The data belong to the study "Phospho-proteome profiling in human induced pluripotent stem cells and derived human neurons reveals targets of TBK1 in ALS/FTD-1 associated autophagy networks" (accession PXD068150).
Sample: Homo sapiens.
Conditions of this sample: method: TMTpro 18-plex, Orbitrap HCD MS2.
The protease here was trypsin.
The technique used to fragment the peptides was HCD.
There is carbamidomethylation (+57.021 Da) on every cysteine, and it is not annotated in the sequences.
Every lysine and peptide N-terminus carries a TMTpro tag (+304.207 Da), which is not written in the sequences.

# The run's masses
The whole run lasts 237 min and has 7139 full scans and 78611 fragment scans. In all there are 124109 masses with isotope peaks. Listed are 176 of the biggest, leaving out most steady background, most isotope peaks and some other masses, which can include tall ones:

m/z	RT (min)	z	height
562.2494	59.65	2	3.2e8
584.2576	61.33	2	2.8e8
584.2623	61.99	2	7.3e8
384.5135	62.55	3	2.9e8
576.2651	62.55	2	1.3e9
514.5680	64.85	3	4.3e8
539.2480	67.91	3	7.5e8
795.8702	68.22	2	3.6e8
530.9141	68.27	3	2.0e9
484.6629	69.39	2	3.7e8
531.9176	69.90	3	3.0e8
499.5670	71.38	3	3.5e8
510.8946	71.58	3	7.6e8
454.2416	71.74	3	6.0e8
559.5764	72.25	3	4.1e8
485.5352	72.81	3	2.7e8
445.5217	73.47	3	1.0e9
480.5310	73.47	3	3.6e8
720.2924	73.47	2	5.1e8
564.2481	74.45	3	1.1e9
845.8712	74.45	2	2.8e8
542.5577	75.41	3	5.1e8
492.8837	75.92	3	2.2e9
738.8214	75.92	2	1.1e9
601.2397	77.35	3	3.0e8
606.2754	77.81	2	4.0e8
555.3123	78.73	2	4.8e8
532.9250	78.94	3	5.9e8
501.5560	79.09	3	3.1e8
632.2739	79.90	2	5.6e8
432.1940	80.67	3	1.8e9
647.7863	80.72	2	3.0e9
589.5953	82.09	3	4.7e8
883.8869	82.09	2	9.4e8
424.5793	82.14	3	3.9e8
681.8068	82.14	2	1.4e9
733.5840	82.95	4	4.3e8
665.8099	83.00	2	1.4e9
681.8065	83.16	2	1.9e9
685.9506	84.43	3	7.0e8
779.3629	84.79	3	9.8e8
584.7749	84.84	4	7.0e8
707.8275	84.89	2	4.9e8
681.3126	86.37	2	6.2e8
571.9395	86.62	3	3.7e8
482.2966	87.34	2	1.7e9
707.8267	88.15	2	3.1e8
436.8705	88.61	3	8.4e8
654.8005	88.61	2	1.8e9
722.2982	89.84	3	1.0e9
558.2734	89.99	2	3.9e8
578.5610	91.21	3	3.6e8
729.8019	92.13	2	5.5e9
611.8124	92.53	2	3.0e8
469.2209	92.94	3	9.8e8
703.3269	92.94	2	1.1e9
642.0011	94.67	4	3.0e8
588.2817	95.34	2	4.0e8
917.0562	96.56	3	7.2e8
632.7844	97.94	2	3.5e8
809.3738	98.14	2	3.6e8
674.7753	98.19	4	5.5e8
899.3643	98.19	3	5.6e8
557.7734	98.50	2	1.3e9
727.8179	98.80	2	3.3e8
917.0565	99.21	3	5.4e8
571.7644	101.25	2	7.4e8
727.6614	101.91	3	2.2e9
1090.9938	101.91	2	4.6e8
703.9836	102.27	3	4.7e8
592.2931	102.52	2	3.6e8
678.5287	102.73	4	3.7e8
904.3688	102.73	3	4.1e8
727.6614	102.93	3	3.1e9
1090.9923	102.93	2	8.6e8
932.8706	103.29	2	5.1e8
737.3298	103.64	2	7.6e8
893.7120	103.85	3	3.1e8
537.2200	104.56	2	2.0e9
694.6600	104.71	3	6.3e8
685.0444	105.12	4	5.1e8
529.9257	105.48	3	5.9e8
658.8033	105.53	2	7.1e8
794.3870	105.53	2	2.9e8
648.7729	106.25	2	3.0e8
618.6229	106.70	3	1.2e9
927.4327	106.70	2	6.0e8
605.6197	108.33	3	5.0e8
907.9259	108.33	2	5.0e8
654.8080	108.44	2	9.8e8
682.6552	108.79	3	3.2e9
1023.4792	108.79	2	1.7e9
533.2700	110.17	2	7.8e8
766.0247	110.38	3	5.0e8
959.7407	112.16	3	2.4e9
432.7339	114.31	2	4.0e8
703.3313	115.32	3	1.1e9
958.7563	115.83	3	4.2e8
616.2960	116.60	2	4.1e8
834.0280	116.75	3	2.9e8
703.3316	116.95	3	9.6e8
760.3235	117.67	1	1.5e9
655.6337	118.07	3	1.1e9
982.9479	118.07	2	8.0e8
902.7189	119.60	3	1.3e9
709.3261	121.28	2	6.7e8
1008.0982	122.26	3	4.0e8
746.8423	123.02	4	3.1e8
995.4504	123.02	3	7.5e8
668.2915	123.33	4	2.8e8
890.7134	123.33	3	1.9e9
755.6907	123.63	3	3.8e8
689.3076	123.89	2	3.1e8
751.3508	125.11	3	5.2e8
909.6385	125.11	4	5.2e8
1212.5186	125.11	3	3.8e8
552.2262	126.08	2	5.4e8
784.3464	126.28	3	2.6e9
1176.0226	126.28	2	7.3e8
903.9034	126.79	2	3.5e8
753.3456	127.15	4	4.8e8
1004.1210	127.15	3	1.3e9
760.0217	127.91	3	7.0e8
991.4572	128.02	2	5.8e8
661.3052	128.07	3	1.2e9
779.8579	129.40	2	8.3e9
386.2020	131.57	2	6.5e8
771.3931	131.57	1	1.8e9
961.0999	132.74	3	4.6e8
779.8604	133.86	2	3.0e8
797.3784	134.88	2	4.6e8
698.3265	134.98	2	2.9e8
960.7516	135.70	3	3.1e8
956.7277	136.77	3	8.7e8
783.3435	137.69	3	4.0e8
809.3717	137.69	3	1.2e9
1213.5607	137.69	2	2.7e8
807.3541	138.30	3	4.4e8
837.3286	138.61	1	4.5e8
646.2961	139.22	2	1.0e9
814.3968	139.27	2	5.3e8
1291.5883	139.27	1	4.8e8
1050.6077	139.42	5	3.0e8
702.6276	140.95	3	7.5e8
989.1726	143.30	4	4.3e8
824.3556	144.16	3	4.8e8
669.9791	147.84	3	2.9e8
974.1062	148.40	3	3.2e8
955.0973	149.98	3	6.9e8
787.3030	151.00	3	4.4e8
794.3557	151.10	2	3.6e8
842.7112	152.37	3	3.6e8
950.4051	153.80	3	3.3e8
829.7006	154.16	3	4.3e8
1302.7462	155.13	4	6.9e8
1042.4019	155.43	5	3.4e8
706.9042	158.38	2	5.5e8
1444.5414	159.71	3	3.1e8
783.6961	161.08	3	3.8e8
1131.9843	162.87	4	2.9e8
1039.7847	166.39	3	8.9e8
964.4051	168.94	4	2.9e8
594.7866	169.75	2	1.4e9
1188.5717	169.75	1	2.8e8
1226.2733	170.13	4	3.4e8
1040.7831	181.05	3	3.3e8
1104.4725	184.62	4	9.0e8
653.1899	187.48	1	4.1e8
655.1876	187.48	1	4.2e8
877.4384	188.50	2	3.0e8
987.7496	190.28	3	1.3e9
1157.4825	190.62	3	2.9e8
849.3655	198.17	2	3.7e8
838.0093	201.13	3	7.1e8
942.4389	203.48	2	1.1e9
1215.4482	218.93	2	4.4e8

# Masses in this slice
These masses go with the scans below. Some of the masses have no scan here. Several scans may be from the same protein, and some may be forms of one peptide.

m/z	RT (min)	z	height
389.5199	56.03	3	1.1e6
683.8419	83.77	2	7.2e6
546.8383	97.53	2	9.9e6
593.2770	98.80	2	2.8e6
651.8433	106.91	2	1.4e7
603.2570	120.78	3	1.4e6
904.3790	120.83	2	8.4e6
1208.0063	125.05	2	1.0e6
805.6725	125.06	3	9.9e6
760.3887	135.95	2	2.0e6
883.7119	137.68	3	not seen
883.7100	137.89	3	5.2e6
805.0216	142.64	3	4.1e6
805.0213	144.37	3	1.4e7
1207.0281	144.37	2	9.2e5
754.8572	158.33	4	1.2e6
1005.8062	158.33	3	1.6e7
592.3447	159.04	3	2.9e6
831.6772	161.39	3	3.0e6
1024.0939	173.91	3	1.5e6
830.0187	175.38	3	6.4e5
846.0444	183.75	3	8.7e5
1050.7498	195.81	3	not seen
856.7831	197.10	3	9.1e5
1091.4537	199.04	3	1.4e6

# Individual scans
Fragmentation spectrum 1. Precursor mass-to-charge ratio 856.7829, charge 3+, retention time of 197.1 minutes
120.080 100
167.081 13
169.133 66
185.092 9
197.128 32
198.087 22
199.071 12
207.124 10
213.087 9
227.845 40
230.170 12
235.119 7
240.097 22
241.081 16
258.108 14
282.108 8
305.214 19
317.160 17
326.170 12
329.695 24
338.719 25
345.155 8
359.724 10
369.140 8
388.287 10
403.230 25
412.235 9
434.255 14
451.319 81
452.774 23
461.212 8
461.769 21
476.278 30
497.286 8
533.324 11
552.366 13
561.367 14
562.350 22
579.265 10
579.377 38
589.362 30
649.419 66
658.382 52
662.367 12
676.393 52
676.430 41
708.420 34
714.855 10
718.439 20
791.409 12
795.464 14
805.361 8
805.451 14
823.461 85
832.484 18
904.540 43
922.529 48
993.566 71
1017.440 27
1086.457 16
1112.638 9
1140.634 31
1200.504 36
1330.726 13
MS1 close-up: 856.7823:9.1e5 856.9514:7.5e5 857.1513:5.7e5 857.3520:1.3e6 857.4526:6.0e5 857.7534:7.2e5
Fragment matches:
ion	m/z
Imm-F	120.080
b5+	823.461
y1+	451.319
b7+	993.566
y3+	649.419
int PV-CO	169.133
b4-H2O+	658.382
b4+	676.393
b6+	922.529
int PV	197.128
b8+	1140.634
b2+	476.278
b3+	589.362
y4-H3PO4+	718.439
intact tag	305.214
y5-H3PO4+	832.484
a3+	561.367
a5+	795.464
b5-H2O+	805.451
y2+	552.366
y10-H3PO4+	1330.726
y4-H3PO4++	359.724
y10++	714.855
a8+	1112.638
What it could be:
* GNISFVAFPVSNTNS(ph)PTK (99%)

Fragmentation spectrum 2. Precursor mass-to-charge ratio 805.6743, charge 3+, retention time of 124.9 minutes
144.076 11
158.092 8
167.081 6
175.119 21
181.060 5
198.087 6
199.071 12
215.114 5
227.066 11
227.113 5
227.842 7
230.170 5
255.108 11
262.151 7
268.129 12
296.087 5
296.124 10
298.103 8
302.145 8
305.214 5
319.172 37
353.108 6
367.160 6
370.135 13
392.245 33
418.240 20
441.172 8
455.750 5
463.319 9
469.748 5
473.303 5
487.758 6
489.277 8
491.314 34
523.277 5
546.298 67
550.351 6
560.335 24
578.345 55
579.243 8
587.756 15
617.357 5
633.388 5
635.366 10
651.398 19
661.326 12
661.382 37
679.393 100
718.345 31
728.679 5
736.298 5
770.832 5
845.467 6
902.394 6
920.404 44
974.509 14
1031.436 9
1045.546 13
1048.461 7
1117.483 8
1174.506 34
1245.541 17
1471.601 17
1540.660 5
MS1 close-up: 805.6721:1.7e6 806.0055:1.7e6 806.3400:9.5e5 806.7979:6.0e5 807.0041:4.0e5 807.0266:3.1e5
Fragment matches:
ion	m/z
b4+	679.393
y6+	546.298
b3+	578.345
y10+	920.404
b4-H2O+	661.382
y3+	319.172
b2+	491.314
y13-H3PO4+	1174.506
b1+	392.245
y8+	718.345
b3-H2O+	560.335
y1+	175.119
y4+	418.240
a4+	651.398
y14-H3PO4+	1245.541
y13-H3PO4++	587.756
b7-H3PO4+	974.509
b8-H3PO4+	1045.546
y7+	661.326
y11-NH3+	1031.436
a2+	463.319
y3-NH3+	302.145
y5+	489.277
y12-H3PO4+	1117.483
y1-NH3+	158.092
y11+	1048.461
y2+	262.151
a3+	550.351
y10-H2O+	902.394
b6-H3PO4+	845.467
b2-H2O+	473.303
intact tag	305.214
What it could be:
* SVSTPS(ph)EAGS(ph)QDSGDGAVGSR (95%)

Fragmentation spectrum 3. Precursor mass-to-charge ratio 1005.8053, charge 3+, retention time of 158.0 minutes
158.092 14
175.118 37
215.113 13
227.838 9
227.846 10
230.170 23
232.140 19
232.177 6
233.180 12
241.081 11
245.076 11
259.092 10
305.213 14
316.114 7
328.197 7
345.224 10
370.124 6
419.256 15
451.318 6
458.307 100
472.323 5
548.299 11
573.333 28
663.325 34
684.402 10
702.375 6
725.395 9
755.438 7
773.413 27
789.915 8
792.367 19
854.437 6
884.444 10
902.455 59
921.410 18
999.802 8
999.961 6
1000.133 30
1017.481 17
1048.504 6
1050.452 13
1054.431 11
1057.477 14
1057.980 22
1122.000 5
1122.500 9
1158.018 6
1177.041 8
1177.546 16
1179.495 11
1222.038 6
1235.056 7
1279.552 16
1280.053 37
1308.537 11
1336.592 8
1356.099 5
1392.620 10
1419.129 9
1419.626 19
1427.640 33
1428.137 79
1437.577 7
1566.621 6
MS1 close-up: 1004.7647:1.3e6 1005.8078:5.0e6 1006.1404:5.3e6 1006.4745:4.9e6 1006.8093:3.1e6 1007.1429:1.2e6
Fragment matches:
ion	m/z
y4+	458.307
y8+	902.455
y1+	175.118
b16++ 13C	1280.053
b3+	663.325
parent-NH3+++	1000.133
y5+	573.333
y7+	773.413
b12++ 13C	1057.980
y2+	232.140
b4+	792.367
b5+	921.410
y9+	1017.481
b16++	1279.552
y17++ 13C	1177.546
b1+	419.256
intact tag	305.213
y1-NH3+	158.092
b12++	1057.477
y2-NH3+	215.113
b6+	1050.452
b7+	1179.495
b8+	1308.537
b2+	548.299
int EE-H2O	241.081
int ED	245.076
y3+	345.224
int EE	259.092
y8-H2O+	884.444
y10++	725.395
b13++ 13C	1122.500
y17++	1177.041
y11++	789.915
parent-H2O+++	999.802
b9+	1437.577
int DEA	316.114
y3-NH3+	328.197
y6+	702.375
b11++	999.961
b15++	1222.038
y12++	854.437
b10+	1566.621
b13++	1122.000
What it could be:
* NEDEEEEEEEKDEAEDLLGR (99%)

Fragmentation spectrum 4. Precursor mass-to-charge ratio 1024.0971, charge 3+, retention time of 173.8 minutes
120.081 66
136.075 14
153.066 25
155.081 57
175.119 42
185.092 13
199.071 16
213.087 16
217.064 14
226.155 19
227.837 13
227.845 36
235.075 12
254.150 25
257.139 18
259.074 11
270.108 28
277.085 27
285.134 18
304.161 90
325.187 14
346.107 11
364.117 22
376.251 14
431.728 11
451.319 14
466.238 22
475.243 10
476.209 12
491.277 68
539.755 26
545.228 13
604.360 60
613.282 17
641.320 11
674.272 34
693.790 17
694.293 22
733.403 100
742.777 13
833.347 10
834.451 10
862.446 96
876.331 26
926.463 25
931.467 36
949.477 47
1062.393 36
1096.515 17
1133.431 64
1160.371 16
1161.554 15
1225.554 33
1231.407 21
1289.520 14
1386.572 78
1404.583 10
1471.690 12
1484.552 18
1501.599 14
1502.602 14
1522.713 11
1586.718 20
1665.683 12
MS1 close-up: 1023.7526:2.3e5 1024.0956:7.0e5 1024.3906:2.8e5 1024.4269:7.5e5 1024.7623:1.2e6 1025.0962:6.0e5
Fragment matches:
ion	m/z
b4+	733.403
b5+	862.446
y2+	304.161
y14-H3PO4+	1386.572
b2+	491.277
Imm-F	120.081
y11-H3PO4+	1133.431
b3+	604.360
int PG	155.081
b6+	949.477
y1+	175.119
b6-H2O+	931.467
y10-H3PO4+	1062.393
y6-H3PO4+	674.272
b8+	1225.554
int DPG	270.108
int M(ox)E	277.085
y8-H3PO4+	876.331
int PGV	254.150
int ESM(ox)	364.117
y14-H3PO4++ 13C	694.293
y11+	1231.407
b11+	1586.718
y14+	1484.552
y14-H3PO4++	693.790
b7+	1096.515
y10+	1160.371
int DP	213.087
b8-CH4SO+	1161.554
y15-H3PO4+ 13C	1502.602
y15-H3PO4+	1501.599
int SM(ox)-H2O	217.064
b1+	376.251
y13-H3PO4+	1289.520
int PGVA	325.187
y5-H3PO4+	545.228
y14++	742.777
int DP-CO	185.092
int SM(ox)	235.075
y4+	476.209
b10+	1471.690
b11-CH4SO+	1522.713
int M(ox)E-H2O	259.074
int ESM(ox)-H2O	346.107
a5+	834.451
What it could be:
* ADLEESM(ox)EFVDPGVAGESDES(ph)GDER (98%)

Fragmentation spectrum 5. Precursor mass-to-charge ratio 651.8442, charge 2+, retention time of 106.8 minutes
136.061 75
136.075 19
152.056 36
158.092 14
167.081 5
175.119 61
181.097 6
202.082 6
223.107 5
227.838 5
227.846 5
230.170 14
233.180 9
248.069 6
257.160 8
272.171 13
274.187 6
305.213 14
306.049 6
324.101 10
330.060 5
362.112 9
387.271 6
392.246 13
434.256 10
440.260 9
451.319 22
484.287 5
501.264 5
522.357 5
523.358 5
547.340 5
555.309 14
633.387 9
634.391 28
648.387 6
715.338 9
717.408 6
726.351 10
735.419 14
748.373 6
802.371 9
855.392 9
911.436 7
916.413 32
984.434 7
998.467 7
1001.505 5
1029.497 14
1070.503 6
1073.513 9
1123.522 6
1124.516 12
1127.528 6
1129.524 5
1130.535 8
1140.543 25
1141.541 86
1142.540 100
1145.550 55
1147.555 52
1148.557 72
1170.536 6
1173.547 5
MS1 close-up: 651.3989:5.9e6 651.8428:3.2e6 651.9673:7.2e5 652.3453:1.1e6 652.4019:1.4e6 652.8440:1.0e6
Fragment matches:
ion	m/z
y1+	175.119
b5+	916.413
Imm-Y	136.075
intact tag	305.213
b2+	555.309
b6+	1029.497
y1-NH3+	158.092
b1+	392.246
b3+	715.338
int CSN	362.112
b4+	802.371
y2-NH3+	257.160
y7+	911.436
y6+	748.373
y3+	387.271
y2+	274.187
y4-NH3+	484.287
a6+	1001.505
What it could be:
* SYCSNLVR (99%)

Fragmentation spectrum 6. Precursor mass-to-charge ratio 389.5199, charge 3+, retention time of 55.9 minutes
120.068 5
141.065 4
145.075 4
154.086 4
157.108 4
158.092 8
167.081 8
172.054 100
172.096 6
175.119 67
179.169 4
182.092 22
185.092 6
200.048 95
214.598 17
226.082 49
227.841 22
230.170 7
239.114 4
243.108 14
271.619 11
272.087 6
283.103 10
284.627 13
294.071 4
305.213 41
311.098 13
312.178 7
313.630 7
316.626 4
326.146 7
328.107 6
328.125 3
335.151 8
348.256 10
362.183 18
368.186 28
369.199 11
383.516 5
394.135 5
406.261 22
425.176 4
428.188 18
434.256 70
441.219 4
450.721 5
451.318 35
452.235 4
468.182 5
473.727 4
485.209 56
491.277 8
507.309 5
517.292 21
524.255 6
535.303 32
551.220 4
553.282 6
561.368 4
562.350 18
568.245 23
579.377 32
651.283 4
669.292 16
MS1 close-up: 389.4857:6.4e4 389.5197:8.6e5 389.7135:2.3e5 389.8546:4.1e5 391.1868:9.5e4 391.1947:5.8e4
Fragment matches:
ion	m/z
b1+	434.256
y4+	485.209
intact tag	305.213
b2+	535.303
parent-CH4SO+++	368.186
a1+	406.261
b2-H2O+	517.292
a2+	507.309
parent-H2O+++	383.516
What it could be:
* ETM(ox)S(ph)VSL (60%)
* ETM(ox)SVS(ph)L (10%)
Positional isomers that this scan does not fully resolve.

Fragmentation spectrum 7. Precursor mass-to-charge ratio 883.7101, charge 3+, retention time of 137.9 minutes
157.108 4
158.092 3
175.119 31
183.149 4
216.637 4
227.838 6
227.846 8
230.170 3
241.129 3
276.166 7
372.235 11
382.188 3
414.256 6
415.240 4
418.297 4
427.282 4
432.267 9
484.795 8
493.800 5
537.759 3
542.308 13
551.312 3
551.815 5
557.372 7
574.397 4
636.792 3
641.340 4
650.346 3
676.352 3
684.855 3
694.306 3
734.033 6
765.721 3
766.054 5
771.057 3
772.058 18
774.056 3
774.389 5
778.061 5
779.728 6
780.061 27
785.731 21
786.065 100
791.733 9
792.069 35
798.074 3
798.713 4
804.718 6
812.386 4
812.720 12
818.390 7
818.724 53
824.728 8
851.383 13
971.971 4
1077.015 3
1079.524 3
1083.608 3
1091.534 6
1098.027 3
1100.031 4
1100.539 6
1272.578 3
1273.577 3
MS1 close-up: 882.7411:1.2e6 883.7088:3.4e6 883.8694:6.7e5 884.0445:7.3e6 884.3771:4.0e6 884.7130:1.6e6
Fragment matches:
ion	m/z
y1+	175.119
b7-H3PO4++	542.308
y3+	432.267
b6-H3PO4++	484.795
b2-NH3+	557.372
y3-H2O+	414.256
b1+	418.297
b5-H3PO4++	427.282
y3-NH3+	415.240
b2+	574.397
y3++	216.637
y1-H2O+	157.108
b7-H3PO4+	1083.608
y6++	382.188
y9-H3PO4++	537.759
y1-NH3+	158.092
What it could be:
* LRPIS(ph)DDS(ph)ES(ph)IEESDTRR (60%)
* LRPIS(ph)DDS(ph)ESIEES(ph)DTRR (20%)
* LRPIS(ph)DDSES(ph)IEES(ph)DTRR (15%)
Positional isomers that this scan does not fully resolve.

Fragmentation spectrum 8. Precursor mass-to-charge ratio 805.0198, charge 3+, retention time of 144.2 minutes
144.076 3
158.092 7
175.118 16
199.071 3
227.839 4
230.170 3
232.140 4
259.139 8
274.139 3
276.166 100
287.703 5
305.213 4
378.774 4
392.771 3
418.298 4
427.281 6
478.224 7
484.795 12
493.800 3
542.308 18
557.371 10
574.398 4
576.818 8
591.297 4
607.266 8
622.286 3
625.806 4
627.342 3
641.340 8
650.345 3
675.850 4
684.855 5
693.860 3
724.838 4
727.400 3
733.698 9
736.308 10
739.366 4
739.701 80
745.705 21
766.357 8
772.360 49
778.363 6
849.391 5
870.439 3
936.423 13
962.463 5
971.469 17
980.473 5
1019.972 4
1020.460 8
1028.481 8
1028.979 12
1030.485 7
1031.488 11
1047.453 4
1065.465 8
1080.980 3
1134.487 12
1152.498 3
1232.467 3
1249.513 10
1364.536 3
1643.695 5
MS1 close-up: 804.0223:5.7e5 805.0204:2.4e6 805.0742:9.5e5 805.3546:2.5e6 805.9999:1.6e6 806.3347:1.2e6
Fragment matches:
ion	m/z
y2+	276.166
parent-H3PO4+++	772.360
b7-H3PO4++	542.308
y1+	175.118
y8+	936.423
y10-H3PO4+	1134.487
b6-H3PO4++	484.795
y6+	736.308
y11-H3PO4+	1249.513
b2-NH3+	557.371
b15-H3PO4++	1020.460
y9+	1065.465
y2-NH3+	259.139
y5+	607.266
y1-NH3+	158.092
y4+	478.224
b5-H3PO4++	427.281
y7+	849.391
b2++	287.703
b2+	574.398
b1+	418.298
b7++	591.297
intact tag	305.213
b8-H3PO4++	625.806
y9-H2O+	1047.453
b4++	392.771
y12-H3PO4+	1364.536
y10+	1232.467
What it could be:
* LRPIS(ph)DDS(ph)ESIEESDTR (99%)

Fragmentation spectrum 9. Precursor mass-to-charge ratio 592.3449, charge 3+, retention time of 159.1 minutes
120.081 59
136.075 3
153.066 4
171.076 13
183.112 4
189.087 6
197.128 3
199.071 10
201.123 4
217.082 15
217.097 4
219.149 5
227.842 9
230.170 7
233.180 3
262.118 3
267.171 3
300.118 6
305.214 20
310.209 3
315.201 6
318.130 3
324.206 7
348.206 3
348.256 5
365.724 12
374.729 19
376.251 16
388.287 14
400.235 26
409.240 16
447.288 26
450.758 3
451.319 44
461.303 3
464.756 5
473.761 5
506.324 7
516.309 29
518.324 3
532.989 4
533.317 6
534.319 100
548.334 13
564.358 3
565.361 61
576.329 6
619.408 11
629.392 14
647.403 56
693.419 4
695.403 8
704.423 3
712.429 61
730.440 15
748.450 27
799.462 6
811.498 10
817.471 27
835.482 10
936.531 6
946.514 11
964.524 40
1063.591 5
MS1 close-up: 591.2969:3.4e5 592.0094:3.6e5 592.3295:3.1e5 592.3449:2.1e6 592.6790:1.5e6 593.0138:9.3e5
Fragment matches:
ion	m/z
b3+	534.319
y3+	712.429
y2+	565.361
Imm-F	120.081
b4+	647.403
y1+	451.319
b7+	964.524
b3-H2O+	516.309
b5+	748.450
b6-H2O+	817.471
b2+	447.288
intact tag	305.214
b1+	376.251
int SE	217.082
b5-H2O+	730.440
b4-H2O+	629.392
int TS-H2O	171.076
y2-NH3+	548.334
b7-H2O+	946.514
a4+	619.408
y4+	811.498
int SE-H2O	199.071
b6+	835.482
y3-NH3+	695.403
a3+	506.324
a7+	936.531
int TS	189.087
int TSE-H2O	300.118
b8+	1063.591
a1+	348.256
int SI	201.123
int SI-H2O	183.112
int FN	262.118
int TSE	318.130
y3-NH3++	348.206
What it could be:
* AASITSEVFNK (99%)

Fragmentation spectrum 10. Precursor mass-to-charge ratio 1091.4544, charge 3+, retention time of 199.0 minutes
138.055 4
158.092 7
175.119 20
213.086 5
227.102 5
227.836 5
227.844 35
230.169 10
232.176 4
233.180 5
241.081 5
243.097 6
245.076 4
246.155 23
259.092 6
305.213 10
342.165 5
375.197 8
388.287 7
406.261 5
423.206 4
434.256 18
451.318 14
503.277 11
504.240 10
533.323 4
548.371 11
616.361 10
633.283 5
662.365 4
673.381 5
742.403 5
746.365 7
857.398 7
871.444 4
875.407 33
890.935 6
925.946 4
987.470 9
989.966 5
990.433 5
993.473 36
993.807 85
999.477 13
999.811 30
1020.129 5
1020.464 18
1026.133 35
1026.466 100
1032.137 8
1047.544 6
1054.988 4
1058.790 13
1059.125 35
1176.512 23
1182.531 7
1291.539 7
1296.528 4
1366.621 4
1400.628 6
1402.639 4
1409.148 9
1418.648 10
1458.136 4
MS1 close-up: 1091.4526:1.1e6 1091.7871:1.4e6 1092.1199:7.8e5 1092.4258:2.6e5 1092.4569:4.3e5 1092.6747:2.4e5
Fragment matches:
ion	m/z
parent-H3PO4+++ 13C	1059.125
y7+	875.407
y9+	1176.512
y2+	246.155
y1+	175.119
b1+	434.256
parent-H3PO4+++	1058.790
b2-H3PO4+	503.277
b3-H3PO4+	616.361
y4+	504.240
intact tag	305.213
y3+	375.197
y10+	1291.539
y1-NH3+	158.092
y7-H2O+	857.398
y6+	746.365
y12++	890.935
y8+	990.433
y14-H3PO4++	989.966
y5+	633.283
a1+	406.261
b4-H3PO4+	673.381
What it could be:
* ES(ph)LGS(ph)EEES(ph)GKDWDELEEEAR (95%)

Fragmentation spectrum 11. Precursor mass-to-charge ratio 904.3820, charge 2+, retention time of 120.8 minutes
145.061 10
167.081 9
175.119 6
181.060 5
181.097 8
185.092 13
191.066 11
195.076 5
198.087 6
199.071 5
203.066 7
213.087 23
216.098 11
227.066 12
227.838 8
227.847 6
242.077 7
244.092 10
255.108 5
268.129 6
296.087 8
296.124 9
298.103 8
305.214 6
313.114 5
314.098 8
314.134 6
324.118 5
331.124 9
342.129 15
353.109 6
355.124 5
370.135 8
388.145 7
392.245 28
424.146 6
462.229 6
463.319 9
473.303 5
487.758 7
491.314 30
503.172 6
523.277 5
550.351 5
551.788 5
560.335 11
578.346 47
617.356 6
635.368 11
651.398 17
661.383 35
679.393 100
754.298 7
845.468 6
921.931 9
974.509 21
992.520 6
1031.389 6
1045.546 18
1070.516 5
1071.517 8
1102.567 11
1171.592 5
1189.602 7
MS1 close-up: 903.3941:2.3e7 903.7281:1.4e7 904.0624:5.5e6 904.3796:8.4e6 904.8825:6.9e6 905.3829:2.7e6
Against scan 2, the neutral mass is about 607.25 Da lighter. Shared peaks include that scan's b1+, b2+, b3+ and b4+.
Fragment matches:
ion	m/z
b4+	679.393
b3+	578.346
b4-H2O+	661.383
b2+	491.314
b1+	392.245
b7-H3PO4+	974.509
b8-H3PO4+	1045.546
a4+	651.398
b3-H2O+	560.335
int SQ	216.098
y2+	191.066
b9-H3PO4+	1102.567
int GS	145.061
int QD	244.092
int SQD	331.124
a2+	463.319
int GSQD	388.145
int DS	203.066
b10-H3PO4+	1189.602
b6-H3PO4+	845.468
y11-H3PO4+	1031.389
y5-H2O+	503.172
intact tag	305.214
int SQ-H2O	198.087
b2-H2O+	473.303
int SQD-H2O	313.114
a3+	550.351
What it could be:
* SVSTPS(ph)EAGSQDSGD (98%)

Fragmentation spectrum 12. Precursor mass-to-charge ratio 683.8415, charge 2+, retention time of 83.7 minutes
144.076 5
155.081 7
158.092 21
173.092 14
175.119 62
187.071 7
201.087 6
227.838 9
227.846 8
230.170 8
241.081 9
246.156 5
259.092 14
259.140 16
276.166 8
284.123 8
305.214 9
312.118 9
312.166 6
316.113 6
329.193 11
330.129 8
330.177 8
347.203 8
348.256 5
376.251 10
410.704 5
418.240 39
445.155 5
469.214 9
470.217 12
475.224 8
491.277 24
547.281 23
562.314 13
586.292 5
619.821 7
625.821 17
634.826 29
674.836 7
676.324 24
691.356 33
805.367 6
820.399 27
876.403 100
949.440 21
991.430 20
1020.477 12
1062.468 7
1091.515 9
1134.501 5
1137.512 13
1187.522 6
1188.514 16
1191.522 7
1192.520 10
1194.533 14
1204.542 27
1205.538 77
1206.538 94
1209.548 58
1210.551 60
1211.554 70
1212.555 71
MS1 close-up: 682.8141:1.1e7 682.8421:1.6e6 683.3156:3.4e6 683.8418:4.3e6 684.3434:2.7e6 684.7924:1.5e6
Fragment matches:
ion	m/z
y8+	876.403
y1+	175.119
y4+	418.240
b4+	691.356
b5+	820.399
b2+	491.277
y6+	676.324
y5+	547.281
y1-NH3+	158.092
b6+	949.440
y9+	991.430
y2-NH3+	259.140
b3+	562.314
b7+	1020.477
y3-H2O+	329.193
b1+	376.251
b8+	1091.515
int AEE-H2O	312.118
intact tag	305.214
y2+	276.166
y3-NH3+	330.177
int AEE	330.129
y3+	347.203
parent-H2O++	674.836
int DAE	316.113
y7+	805.367
a1+	348.256
int DAEE	445.155
What it could be:
* ADAEEEAATR (99%)

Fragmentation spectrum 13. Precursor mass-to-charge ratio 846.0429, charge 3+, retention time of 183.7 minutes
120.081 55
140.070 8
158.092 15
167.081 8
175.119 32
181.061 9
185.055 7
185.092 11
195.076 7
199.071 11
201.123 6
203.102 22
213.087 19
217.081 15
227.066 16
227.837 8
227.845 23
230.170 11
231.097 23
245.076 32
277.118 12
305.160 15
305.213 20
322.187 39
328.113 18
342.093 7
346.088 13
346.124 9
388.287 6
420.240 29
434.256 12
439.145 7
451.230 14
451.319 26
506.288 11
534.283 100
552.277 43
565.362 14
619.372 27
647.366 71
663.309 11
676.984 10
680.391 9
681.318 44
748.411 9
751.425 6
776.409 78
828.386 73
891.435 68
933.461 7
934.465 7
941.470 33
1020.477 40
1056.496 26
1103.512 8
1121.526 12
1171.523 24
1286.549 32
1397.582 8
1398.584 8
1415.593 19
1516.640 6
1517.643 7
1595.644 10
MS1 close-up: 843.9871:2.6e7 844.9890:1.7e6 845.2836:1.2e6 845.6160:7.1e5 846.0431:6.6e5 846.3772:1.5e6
Fragment matches:
ion	m/z
b2+	534.283
b4+	776.409
y6+	828.386
b3+	647.366
b5+	891.435
Imm-F	120.081
y5+	681.318
y4+	552.277
b6+	1020.477
y2+	322.187
y7+	941.470
int ED	245.076
y1+	175.119
y10+	1286.549
b1+	420.240
a3+	619.372
y8+	1056.496
y9+	1171.523
int ET	231.097
int ET-CO	203.102
intact tag	305.213
int ET-H2O	213.087
y11+	1415.593
int DET-H2O	328.113
int ED-H2O	227.066
y2-NH3+	305.160
y1-NH3+	158.092
int ED-CO	217.081
y3+	451.230
int DDD	346.088
int FE	277.118
b7+	1121.526
a2+	506.288
y5-H2O+	663.309
b11+	1595.644
a4+	748.411
int DET	346.124
b7-H2O+	1103.512
y11-H2O+ 13C	1398.584
y11-H2O+	1397.582
y12+ 13C	1517.643
y12+	1516.640
What it could be:
* DNLEDETEDDDLFETEFR (99%)

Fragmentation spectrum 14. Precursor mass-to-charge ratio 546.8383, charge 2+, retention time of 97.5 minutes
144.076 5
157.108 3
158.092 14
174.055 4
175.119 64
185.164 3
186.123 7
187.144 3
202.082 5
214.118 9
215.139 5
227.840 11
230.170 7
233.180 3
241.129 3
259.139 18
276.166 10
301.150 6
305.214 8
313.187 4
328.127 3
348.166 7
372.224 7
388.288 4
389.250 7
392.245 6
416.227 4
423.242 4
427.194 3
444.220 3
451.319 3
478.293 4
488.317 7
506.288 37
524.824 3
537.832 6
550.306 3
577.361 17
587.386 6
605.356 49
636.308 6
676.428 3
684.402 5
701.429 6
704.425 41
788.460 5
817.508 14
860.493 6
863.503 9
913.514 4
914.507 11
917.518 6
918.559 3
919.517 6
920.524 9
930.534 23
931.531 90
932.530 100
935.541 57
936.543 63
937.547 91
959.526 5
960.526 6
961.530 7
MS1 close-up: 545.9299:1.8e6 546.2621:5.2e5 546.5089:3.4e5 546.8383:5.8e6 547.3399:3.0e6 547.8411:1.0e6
Fragment matches:
ion	m/z
y1+	175.119
b3+	605.356
b4+	704.425
b2+	506.288
y2-NH3+	259.139
a3+	577.361
y1-NH3+	158.092
b5+	817.508
y2+	276.166
intact tag	305.214
y3+	389.250
y4+	488.317
y3-NH3+	372.224
y6+	701.429
b1+	392.245
parent-H2O++	537.832
y5+	587.386
y6-NH3+	684.402
int NVV	313.187
a2+	478.293
y1-H2O+	157.108
a4+	676.428
b6+	918.559
What it could be:
* SNVVITR (99%)

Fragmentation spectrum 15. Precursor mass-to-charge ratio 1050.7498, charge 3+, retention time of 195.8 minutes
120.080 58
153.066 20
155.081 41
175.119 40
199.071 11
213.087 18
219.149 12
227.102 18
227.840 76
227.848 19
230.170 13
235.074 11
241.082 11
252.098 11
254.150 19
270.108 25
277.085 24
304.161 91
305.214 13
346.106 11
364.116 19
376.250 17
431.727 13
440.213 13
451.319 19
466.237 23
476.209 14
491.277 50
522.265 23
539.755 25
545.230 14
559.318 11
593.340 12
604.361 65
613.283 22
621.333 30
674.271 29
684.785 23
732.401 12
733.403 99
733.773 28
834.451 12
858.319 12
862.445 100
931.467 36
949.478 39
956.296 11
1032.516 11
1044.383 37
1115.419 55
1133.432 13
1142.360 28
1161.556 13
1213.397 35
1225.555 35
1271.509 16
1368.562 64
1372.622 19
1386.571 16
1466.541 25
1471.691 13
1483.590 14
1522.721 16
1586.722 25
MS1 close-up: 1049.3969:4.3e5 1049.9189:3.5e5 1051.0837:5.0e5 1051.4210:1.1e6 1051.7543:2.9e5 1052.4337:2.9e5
Against scan 4, this peptide measures about 79.96 Da heavier. Recurring here: scan 4's b5+, b6+, b8+, b10+, b11+, y1+, y2+ and y4+.
Fragment matches:
ion	m/z
b5+	862.445
b4+	733.403
y2+	304.161
b3+	604.361
Imm-F	120.080
b2+	491.277
int PG	155.081
y1+	175.119
b6+	949.478
b6-H2O+	931.467
b8+	1225.555
y11-H3PO4+	1213.397
y6-H3PO4+	674.271
y10-H3PO4+	1142.360
y14-H3PO4++	733.773
int DPG	270.108
b11+	1586.722
y14-H3PO4+	1466.541
int M(ox)E	277.085
int ESM(ox)	364.116
int PGV	254.150
b9+	1372.622
int DP	213.087
b1+	376.250
b11-CH4SO+	1522.721
y4+	476.209
y5-H3PO4+	545.230
b10+	1471.691
b8-CH4SO+	1161.556
intact tag	305.214
a5+	834.451
int SM(ox)	235.074
y8-H3PO4+	956.296
int ESM(ox)-H2O	346.106
b7-CH4SO+	1032.516
What it could be:
* ADLEESM(ox)EFVDPGVAGES(ph)DES(ph)GDER (99%)

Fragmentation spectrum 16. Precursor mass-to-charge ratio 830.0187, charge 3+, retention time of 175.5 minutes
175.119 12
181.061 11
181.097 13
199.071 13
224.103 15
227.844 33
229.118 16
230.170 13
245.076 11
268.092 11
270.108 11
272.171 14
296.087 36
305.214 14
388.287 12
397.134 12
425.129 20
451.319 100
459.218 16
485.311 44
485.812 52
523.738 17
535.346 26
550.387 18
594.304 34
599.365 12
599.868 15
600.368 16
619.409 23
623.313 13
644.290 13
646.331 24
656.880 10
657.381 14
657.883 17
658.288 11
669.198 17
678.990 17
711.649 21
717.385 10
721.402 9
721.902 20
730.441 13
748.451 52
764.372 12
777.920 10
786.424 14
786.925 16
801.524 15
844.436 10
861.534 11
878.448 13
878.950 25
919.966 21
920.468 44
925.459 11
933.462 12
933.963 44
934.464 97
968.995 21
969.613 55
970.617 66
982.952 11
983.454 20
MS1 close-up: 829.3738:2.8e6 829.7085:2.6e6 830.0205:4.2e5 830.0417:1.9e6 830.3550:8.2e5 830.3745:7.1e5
Fragment matches:
ion	m/z
y1+	451.319
y4-H3PO4+	748.451
b3+	594.304
y3-H3PO4+	619.409
y2+	550.387
intact tag	305.214
b5-H3PO4+	764.372
y5-H3PO4+	861.534
y3+	717.385
What it could be:
* SSDT(ph)SGNEAS(ph)EIES(ph)VK (40%)
* SSDTS(ph)GNEAS(ph)EIES(ph)VK (35%)
* SSDT(ph)S(ph)GNEASEIES(ph)VK (5%)
Positional isomers that this scan does not fully resolve.

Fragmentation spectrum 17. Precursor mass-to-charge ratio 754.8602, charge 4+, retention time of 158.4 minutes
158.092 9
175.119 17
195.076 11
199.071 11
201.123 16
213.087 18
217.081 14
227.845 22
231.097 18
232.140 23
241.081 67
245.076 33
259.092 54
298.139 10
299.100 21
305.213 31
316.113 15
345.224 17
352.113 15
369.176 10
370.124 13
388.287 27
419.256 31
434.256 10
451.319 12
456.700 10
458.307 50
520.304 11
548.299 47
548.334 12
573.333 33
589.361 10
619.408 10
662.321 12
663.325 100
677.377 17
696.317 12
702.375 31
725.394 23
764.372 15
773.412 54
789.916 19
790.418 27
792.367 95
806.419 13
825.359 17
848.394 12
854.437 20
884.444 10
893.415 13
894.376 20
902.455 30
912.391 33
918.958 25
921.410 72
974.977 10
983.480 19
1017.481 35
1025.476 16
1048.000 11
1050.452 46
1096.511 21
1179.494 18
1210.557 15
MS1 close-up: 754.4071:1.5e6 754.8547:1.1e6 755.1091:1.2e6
Fragment matches:
ion	m/z
b3+	663.325
b4+	792.367
b5+	921.410
int EE-H2O	241.081
int EE	259.092
y7+	773.412
y4+	458.307
b2+	548.299
b6+	1050.452
y9+	1017.481
int ED	245.076
y5+	573.333
y6+	702.375
b1+	419.256
intact tag	305.213
y8+	902.455
y11++ 13C	790.418
y13++	918.958
y2+	232.140
y10++	725.394
y12++	854.437
y11++	789.916
y14++	983.480
b7+	1179.494
int EE-CO	231.097
y1+	175.119
int EKD	677.377
y3+	345.224
int DEA	316.113
a4+	764.372
int ED-CO	217.081
int EEKD	806.419
a5+	893.415
int KD	548.334
a2+	520.304
y15++	1048.000
y8-H2O+	884.444
y1-NH3+	158.092
What it could be:
* NEDEEEEEEEKDEAEDLLGR selected as M+1 (99%)

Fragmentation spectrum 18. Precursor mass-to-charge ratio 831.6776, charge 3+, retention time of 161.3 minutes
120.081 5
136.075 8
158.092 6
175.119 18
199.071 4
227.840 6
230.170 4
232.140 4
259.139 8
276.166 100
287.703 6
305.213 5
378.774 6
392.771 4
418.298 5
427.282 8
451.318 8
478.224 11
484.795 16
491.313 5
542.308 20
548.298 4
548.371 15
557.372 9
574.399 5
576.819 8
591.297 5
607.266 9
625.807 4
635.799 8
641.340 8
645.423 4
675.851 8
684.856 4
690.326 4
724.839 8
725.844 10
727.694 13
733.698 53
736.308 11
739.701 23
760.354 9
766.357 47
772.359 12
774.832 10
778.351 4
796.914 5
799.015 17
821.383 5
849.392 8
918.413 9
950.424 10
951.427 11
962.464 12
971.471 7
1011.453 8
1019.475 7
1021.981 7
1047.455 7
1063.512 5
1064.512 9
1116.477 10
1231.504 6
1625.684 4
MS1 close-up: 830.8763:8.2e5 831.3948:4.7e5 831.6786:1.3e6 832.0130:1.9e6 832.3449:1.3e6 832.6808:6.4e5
Against scan 8, this peptide measures about 79.97 Da heavier. Recurring here: that scan's b4++, b7++, y1+, y2+, y4+, y5+, y6+ and y7+.
Fragment matches:
ion	m/z
y2+	276.166
b7-H3PO4++	542.308
y1+	175.119
parent-H3PO4+++	799.015
b6-H3PO4++	484.795
y6+	736.308
y4+	478.224
y5+	607.266
y8-H3PO4+	918.413
b2-NH3+	557.372
y2-NH3+	259.139
y7+	849.392
b5-H3PO4++	427.282
y9-H3PO4+	1047.455
b2++	287.703
y1-NH3+	158.092
b2+	574.399
intact tag	305.213
b7++	591.297
b1+	418.298
b9-H3PO4++	690.326
b8-H3PO4++	625.807
b4++	392.771
What it could be:
* LRPIS(ph)DDS(ph)ES(ph)IEESDTR (99%)

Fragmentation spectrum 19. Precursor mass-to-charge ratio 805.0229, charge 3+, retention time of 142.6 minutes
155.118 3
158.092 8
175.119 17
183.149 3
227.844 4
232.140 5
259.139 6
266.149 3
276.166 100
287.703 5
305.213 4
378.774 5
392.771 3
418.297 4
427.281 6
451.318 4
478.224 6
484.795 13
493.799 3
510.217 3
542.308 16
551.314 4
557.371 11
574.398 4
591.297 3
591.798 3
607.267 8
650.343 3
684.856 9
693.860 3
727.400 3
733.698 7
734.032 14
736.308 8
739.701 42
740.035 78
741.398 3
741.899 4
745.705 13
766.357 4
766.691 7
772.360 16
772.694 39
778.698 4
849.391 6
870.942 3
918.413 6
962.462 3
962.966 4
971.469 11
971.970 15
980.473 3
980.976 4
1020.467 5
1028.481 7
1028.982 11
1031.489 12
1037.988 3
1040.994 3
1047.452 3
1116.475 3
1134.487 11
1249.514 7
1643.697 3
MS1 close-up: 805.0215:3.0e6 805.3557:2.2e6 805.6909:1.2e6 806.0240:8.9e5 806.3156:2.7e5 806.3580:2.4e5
Same precursor as scan 8, but 2 min earlier. A modification may sit on another residue here, which would move the fragments between the two sites. The peaks in common include scan 8's b4++, b7++, y1+, y2+, y4+, y5+, y6+ and y7+.
Fragment matches:
ion	m/z
y2+	276.166
parent-H3PO4+++ 13C	772.694
y1+	175.119
parent-H3PO4+++	772.360
b7-H3PO4++	542.308
b6-H3PO4++	484.795
y10-H3PO4+	1134.487
b2-NH3+	557.371
y6+	736.308
y1-NH3+	158.092
y5+	607.267
y11-H3PO4+	1249.514
y8-H3PO4+	918.413
b5-H3PO4++	427.281
y4+	478.224
y2-NH3+	259.139
y7+	849.391
b15-H3PO4++	1020.467
b2++	287.703
intact tag	305.213
b2+	574.398
b1+	418.297
y9-H3PO4+	1047.452
b7++ 13C	591.798
b7++	591.297
b4++	392.771
b9-H3PO4++	650.343
What it could be:
* LRPIS(ph)DDSES(ph)IEESDTR (98%)

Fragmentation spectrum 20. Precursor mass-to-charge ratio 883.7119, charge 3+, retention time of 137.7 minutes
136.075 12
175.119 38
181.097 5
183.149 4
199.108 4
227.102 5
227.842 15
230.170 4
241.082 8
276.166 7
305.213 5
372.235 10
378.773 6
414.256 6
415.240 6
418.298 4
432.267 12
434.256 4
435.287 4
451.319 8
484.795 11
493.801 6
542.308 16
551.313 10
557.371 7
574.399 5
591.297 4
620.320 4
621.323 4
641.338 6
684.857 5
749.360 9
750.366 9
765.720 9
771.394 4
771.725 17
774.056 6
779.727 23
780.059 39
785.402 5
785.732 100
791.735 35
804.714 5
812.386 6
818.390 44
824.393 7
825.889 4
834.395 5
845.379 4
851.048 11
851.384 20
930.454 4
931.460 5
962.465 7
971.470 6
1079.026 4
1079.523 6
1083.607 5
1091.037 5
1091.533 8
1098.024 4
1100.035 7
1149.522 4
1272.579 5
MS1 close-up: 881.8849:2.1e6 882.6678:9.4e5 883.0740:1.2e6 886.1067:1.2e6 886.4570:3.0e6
Fragment matches:
ion	m/z
y1+	175.119
parent-H3PO4+++ 13C	851.384
b7-H3PO4++	542.308
y3+	432.267
b6-H3PO4++	484.795
parent-H3PO4+++	851.048
b2-NH3+	557.371
y3-NH3+	415.240
y3-H2O+	414.256
b7-H3PO4+	1083.607
b2+	574.399
intact tag	305.213
b7++	591.297
b1+	418.298
What it could be:
* LRPIS(ph)DDS(ph)ESIEES(ph)DTRR (40%)
* LRPIS(ph)DDSES(ph)IEES(ph)DTRR (35%)
* LRPIS(ph)DDS(ph)ES(ph)IEESDTRR (10%)
Positional isomers that this scan does not fully resolve.

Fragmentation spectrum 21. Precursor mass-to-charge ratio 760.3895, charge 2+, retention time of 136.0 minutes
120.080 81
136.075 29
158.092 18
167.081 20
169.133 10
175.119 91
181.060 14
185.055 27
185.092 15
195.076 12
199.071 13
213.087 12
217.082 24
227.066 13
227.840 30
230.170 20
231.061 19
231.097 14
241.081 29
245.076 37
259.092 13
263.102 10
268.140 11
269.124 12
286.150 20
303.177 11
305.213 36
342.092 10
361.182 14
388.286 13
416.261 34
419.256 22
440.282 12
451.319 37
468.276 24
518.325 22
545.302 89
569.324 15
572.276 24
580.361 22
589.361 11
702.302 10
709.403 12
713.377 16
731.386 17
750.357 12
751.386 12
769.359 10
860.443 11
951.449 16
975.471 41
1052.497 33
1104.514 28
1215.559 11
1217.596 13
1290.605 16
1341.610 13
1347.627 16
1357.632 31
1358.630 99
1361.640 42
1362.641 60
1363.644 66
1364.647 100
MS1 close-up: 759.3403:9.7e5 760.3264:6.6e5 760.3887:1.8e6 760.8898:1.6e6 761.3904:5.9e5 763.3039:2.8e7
Fragment matches:
ion	m/z
y1+	175.119
y4+	545.302
Imm-F	120.080
b6+	975.471
intact tag	305.213
y3+	416.261
y9+	1052.497
Imm-Y	136.075
b7+	1104.514
b1+	468.276
y2-NH3+	286.150
y1-NH3+	158.092
b4+	713.377
y8+	951.449
b2+	569.324
b8+	1217.596
parent-H2O++	751.386
a1+	440.282
b5+	860.443
y2+	303.177
What it could be:
* YTSGFDELQR (99%)

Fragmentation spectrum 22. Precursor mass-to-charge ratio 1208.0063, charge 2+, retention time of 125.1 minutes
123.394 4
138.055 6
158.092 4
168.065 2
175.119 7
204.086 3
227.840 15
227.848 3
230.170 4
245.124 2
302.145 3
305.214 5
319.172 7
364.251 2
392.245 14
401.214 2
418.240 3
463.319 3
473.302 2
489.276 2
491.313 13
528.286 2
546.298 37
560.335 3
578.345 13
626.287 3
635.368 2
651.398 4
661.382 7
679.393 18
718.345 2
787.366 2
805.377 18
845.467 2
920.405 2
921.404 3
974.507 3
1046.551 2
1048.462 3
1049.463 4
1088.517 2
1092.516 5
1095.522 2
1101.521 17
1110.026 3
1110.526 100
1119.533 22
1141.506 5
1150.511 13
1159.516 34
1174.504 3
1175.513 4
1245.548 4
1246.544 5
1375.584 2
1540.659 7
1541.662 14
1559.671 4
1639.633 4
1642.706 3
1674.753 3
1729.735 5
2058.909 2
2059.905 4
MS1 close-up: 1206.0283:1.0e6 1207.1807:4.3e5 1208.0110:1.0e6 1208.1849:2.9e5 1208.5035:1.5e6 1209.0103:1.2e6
Same neutral mass as scan 2, at another charge and at about the same time. The peaks in common include that scan's y1+, y3+, y4+, y5+, y6+, y8+, y10+ and y11+.
Fragment matches:
ion	m/z
y6+	546.298
b4+	679.393
y9+	805.377
b1+	392.245
b2+	491.313
b3+	578.345
y3+	319.172
b4-H2O+	661.382
y1+	175.119
y14-H3PO4+ 13C	1246.544
intact tag	305.214
a4+	651.398
y1-NH3+	158.092
y14-H3PO4+	1245.548
y13-H3PO4+ 13C	1175.513
y4+	418.240
b7-H3PO4+	974.507
b3-H2O+	560.335
y13-H3PO4+	1174.504
a2+	463.319
y3-NH3+	302.145
y11+	1048.462
a1+	364.251
y6-H2O+	528.286
y8+	718.345
b6-H3PO4+	845.467
y9-H2O+	787.366
y2-NH3+	245.124
y10+	920.405
y4-NH3+	401.214
y5+	489.276
b2-H2O+	473.302
What it could be:
* SVSTPS(ph)EAGS(ph)QDSGDGAVGSR (90%)
* SVST(ph)PSEAGS(ph)QDSGDGAVGSR (5%)
Positional isomers that this scan does not fully resolve.

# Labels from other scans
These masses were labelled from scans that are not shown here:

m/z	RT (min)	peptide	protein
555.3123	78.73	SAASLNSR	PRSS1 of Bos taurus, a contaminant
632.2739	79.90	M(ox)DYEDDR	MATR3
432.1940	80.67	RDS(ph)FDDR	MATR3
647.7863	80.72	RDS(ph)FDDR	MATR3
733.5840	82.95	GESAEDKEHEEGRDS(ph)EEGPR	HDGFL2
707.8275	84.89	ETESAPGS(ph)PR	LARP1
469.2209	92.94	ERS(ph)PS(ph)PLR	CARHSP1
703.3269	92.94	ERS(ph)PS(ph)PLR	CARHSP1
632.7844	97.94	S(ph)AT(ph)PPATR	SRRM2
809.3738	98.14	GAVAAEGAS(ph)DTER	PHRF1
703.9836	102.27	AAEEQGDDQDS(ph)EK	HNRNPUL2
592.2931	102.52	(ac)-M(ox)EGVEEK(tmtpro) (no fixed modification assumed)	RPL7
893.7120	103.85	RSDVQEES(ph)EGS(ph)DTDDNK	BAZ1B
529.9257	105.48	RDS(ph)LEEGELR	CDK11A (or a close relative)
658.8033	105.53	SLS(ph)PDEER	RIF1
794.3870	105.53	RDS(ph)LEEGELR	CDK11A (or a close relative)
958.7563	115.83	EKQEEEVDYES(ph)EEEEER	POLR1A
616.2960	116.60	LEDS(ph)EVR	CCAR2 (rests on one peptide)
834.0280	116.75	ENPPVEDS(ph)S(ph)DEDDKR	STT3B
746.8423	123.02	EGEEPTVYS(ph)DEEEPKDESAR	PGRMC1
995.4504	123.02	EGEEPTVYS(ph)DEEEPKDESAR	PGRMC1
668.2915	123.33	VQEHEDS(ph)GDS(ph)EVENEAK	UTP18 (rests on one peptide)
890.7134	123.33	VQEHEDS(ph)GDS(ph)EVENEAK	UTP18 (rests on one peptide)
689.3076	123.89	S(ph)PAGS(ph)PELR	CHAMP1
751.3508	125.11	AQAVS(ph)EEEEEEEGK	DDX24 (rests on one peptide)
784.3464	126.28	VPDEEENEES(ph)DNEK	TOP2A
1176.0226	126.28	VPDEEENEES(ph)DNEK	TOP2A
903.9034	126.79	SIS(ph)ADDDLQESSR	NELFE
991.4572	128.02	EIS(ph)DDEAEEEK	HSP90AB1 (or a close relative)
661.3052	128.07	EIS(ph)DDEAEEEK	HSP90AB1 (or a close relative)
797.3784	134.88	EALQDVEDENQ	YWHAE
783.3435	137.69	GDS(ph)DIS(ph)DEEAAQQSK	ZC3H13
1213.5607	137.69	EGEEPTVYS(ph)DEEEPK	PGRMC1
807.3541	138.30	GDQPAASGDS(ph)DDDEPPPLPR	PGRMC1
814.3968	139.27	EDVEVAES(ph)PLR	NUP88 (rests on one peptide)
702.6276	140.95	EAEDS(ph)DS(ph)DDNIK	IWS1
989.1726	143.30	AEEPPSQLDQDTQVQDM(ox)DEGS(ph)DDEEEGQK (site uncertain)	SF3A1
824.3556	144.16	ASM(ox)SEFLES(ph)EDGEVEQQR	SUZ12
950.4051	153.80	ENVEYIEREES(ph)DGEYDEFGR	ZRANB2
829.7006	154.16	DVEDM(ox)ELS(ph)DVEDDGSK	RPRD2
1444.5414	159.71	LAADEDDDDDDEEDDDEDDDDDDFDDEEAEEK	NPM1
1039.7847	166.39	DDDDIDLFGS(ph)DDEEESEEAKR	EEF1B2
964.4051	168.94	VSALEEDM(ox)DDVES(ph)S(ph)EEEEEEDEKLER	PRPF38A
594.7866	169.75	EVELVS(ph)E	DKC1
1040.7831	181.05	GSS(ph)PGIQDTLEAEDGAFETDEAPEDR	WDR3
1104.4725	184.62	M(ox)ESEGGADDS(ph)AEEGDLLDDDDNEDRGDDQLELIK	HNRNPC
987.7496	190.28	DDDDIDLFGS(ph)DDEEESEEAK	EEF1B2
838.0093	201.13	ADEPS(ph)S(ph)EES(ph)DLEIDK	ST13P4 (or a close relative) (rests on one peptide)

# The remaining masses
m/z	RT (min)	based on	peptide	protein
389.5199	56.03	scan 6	ETM(ox)S(ph)VSL (uncertain)	KTN1, if the peptide is right
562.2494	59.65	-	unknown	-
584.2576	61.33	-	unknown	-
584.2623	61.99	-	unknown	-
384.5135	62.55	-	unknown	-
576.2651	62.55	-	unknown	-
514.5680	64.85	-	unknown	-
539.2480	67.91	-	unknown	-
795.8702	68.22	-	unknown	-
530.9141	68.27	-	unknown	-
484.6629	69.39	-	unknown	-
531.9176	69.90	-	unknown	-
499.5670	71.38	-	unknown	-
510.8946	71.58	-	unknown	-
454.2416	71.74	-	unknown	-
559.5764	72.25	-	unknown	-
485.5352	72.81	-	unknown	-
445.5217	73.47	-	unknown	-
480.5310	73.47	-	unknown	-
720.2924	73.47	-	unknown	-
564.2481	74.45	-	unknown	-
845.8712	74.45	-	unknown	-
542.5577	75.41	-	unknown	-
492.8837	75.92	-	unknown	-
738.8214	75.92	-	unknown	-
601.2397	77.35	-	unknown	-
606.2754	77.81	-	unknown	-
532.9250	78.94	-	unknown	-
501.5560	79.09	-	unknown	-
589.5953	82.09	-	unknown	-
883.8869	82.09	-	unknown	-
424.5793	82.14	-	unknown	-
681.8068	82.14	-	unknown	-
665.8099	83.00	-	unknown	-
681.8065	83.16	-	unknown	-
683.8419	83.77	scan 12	ADAEEEAATR	DYNC1I2
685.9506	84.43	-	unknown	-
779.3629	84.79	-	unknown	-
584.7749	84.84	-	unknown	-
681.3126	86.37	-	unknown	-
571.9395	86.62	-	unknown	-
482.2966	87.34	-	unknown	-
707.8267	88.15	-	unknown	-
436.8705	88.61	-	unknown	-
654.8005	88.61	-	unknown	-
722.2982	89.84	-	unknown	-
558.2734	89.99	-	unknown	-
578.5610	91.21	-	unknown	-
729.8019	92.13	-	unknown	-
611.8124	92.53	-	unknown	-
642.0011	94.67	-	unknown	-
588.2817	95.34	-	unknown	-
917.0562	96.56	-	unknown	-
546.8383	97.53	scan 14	SNVVITR	KTN1
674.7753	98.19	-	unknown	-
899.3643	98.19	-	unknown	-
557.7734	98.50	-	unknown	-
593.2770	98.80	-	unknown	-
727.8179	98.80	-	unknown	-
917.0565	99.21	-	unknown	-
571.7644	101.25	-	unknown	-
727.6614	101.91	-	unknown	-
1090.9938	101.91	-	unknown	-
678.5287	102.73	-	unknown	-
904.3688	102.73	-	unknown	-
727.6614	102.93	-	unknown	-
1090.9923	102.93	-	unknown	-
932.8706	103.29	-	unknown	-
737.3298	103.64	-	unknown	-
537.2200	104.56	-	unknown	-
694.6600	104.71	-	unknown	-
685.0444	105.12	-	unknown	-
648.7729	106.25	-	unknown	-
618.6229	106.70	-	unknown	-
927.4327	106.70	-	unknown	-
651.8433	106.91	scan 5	SYCSNLVR	SUPT16H
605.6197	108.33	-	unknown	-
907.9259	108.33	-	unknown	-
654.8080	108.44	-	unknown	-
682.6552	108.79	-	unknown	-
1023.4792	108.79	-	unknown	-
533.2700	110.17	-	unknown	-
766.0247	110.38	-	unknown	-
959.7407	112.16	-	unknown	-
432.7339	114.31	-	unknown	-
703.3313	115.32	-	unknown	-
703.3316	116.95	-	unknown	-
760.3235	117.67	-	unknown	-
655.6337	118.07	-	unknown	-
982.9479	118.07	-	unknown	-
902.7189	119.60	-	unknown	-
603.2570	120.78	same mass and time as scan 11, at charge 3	SVSTPS(ph)EAGSQDSGD	DYNC1I2 (or a close relative)
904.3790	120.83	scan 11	SVSTPS(ph)EAGSQDSGD	DYNC1I2 (or a close relative)
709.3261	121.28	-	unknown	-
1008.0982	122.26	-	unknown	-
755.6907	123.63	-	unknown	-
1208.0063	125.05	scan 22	SVSTPS(ph)EAGS(ph)QDSGDGAVGSR (site uncertain)	DYNC1I2
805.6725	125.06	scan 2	SVSTPS(ph)EAGS(ph)QDSGDGAVGSR	DYNC1I2
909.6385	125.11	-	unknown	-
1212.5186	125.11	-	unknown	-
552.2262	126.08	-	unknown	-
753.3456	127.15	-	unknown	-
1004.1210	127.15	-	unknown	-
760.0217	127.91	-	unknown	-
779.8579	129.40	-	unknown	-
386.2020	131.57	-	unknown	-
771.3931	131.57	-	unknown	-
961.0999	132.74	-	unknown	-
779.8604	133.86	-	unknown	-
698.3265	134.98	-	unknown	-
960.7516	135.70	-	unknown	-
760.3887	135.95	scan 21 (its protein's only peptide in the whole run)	YTSGFDELQR	SPINT1 (rests on one peptide)
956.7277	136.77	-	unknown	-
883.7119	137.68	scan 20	LRPIS(ph)DDS(ph)ESIEES(ph)DTRR (only a guess)	CENPU, if the peptide is right
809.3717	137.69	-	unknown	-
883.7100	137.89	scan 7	LRPIS(ph)DDS(ph)ES(ph)IEESDTRR (site uncertain)	CENPU
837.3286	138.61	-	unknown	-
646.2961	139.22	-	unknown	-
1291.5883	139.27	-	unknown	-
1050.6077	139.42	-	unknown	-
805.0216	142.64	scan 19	LRPIS(ph)DDSES(ph)IEESDTR	CENPU
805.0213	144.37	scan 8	LRPIS(ph)DDS(ph)ESIEESDTR	CENPU
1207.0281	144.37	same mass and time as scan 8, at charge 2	LRPIS(ph)DDS(ph)ESIEESDTR	CENPU
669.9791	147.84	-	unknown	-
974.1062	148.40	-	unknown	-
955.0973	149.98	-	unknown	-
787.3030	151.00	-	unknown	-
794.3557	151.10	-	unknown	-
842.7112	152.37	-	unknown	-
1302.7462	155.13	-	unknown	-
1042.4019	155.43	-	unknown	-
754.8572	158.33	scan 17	NEDEEEEEEEKDEAEDLLGR selected as M+1	SUPT16H
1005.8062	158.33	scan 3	NEDEEEEEEEKDEAEDLLGR	SUPT16H
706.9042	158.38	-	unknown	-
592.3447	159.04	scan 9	AASITSEVFNK	SUPT16H
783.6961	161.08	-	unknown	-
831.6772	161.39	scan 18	LRPIS(ph)DDS(ph)ES(ph)IEESDTR	CENPU
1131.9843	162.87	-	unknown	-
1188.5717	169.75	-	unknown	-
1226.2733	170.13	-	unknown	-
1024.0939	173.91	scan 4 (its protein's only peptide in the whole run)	ADLEESM(ox)EFVDPGVAGESDES(ph)GDER	ATG14 (rests on one peptide)
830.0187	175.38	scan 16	SSDT(ph)SGNEAS(ph)EIES(ph)VK (site uncertain)	CENPU
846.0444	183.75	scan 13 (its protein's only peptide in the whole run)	DNLEDETEDDDLFETEFR	XRN1 (rests on one peptide)
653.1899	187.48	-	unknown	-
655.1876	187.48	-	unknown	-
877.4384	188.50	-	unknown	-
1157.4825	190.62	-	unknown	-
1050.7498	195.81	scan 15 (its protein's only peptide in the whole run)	ADLEESM(ox)EFVDPGVAGES(ph)DES(ph)GDER	ATG14 (rests on one peptide)
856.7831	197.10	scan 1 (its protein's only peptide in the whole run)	GNISFVAFPVSNTNS(ph)PTK	TFDP2 (rests on one peptide)
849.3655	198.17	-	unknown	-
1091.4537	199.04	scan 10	ES(ph)LGS(ph)EEES(ph)GKDWDELEEEAR	SUPT16H
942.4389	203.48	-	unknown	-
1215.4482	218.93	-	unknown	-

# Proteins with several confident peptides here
- Scans 2, 11, 12 and 22: 3 peptides of Cytoplasmic dynein 1 intermediate chain 2 (DYNC1I2, Q13409). These scans cover residues 92-112 and 626-635 of its 638 residues. 1 of the peptides could also come from a close relative.
- Scans 3, 5, 9, 10 and 17: 4 peptides of FACT complex subunit SPT16 (SUPT16H, Q9Y5B9). These scans cover residues 186-196, 281-288, 434-453 and 978-998 of its 1047 residues.
- Scans 7, 8, 16, 18 and 19: 3 peptides of Centromere protein U (CENPU, Q71F23). These scans cover residues 107-122 and 132-149 of its 418 residues. Scan 20 may belong here too.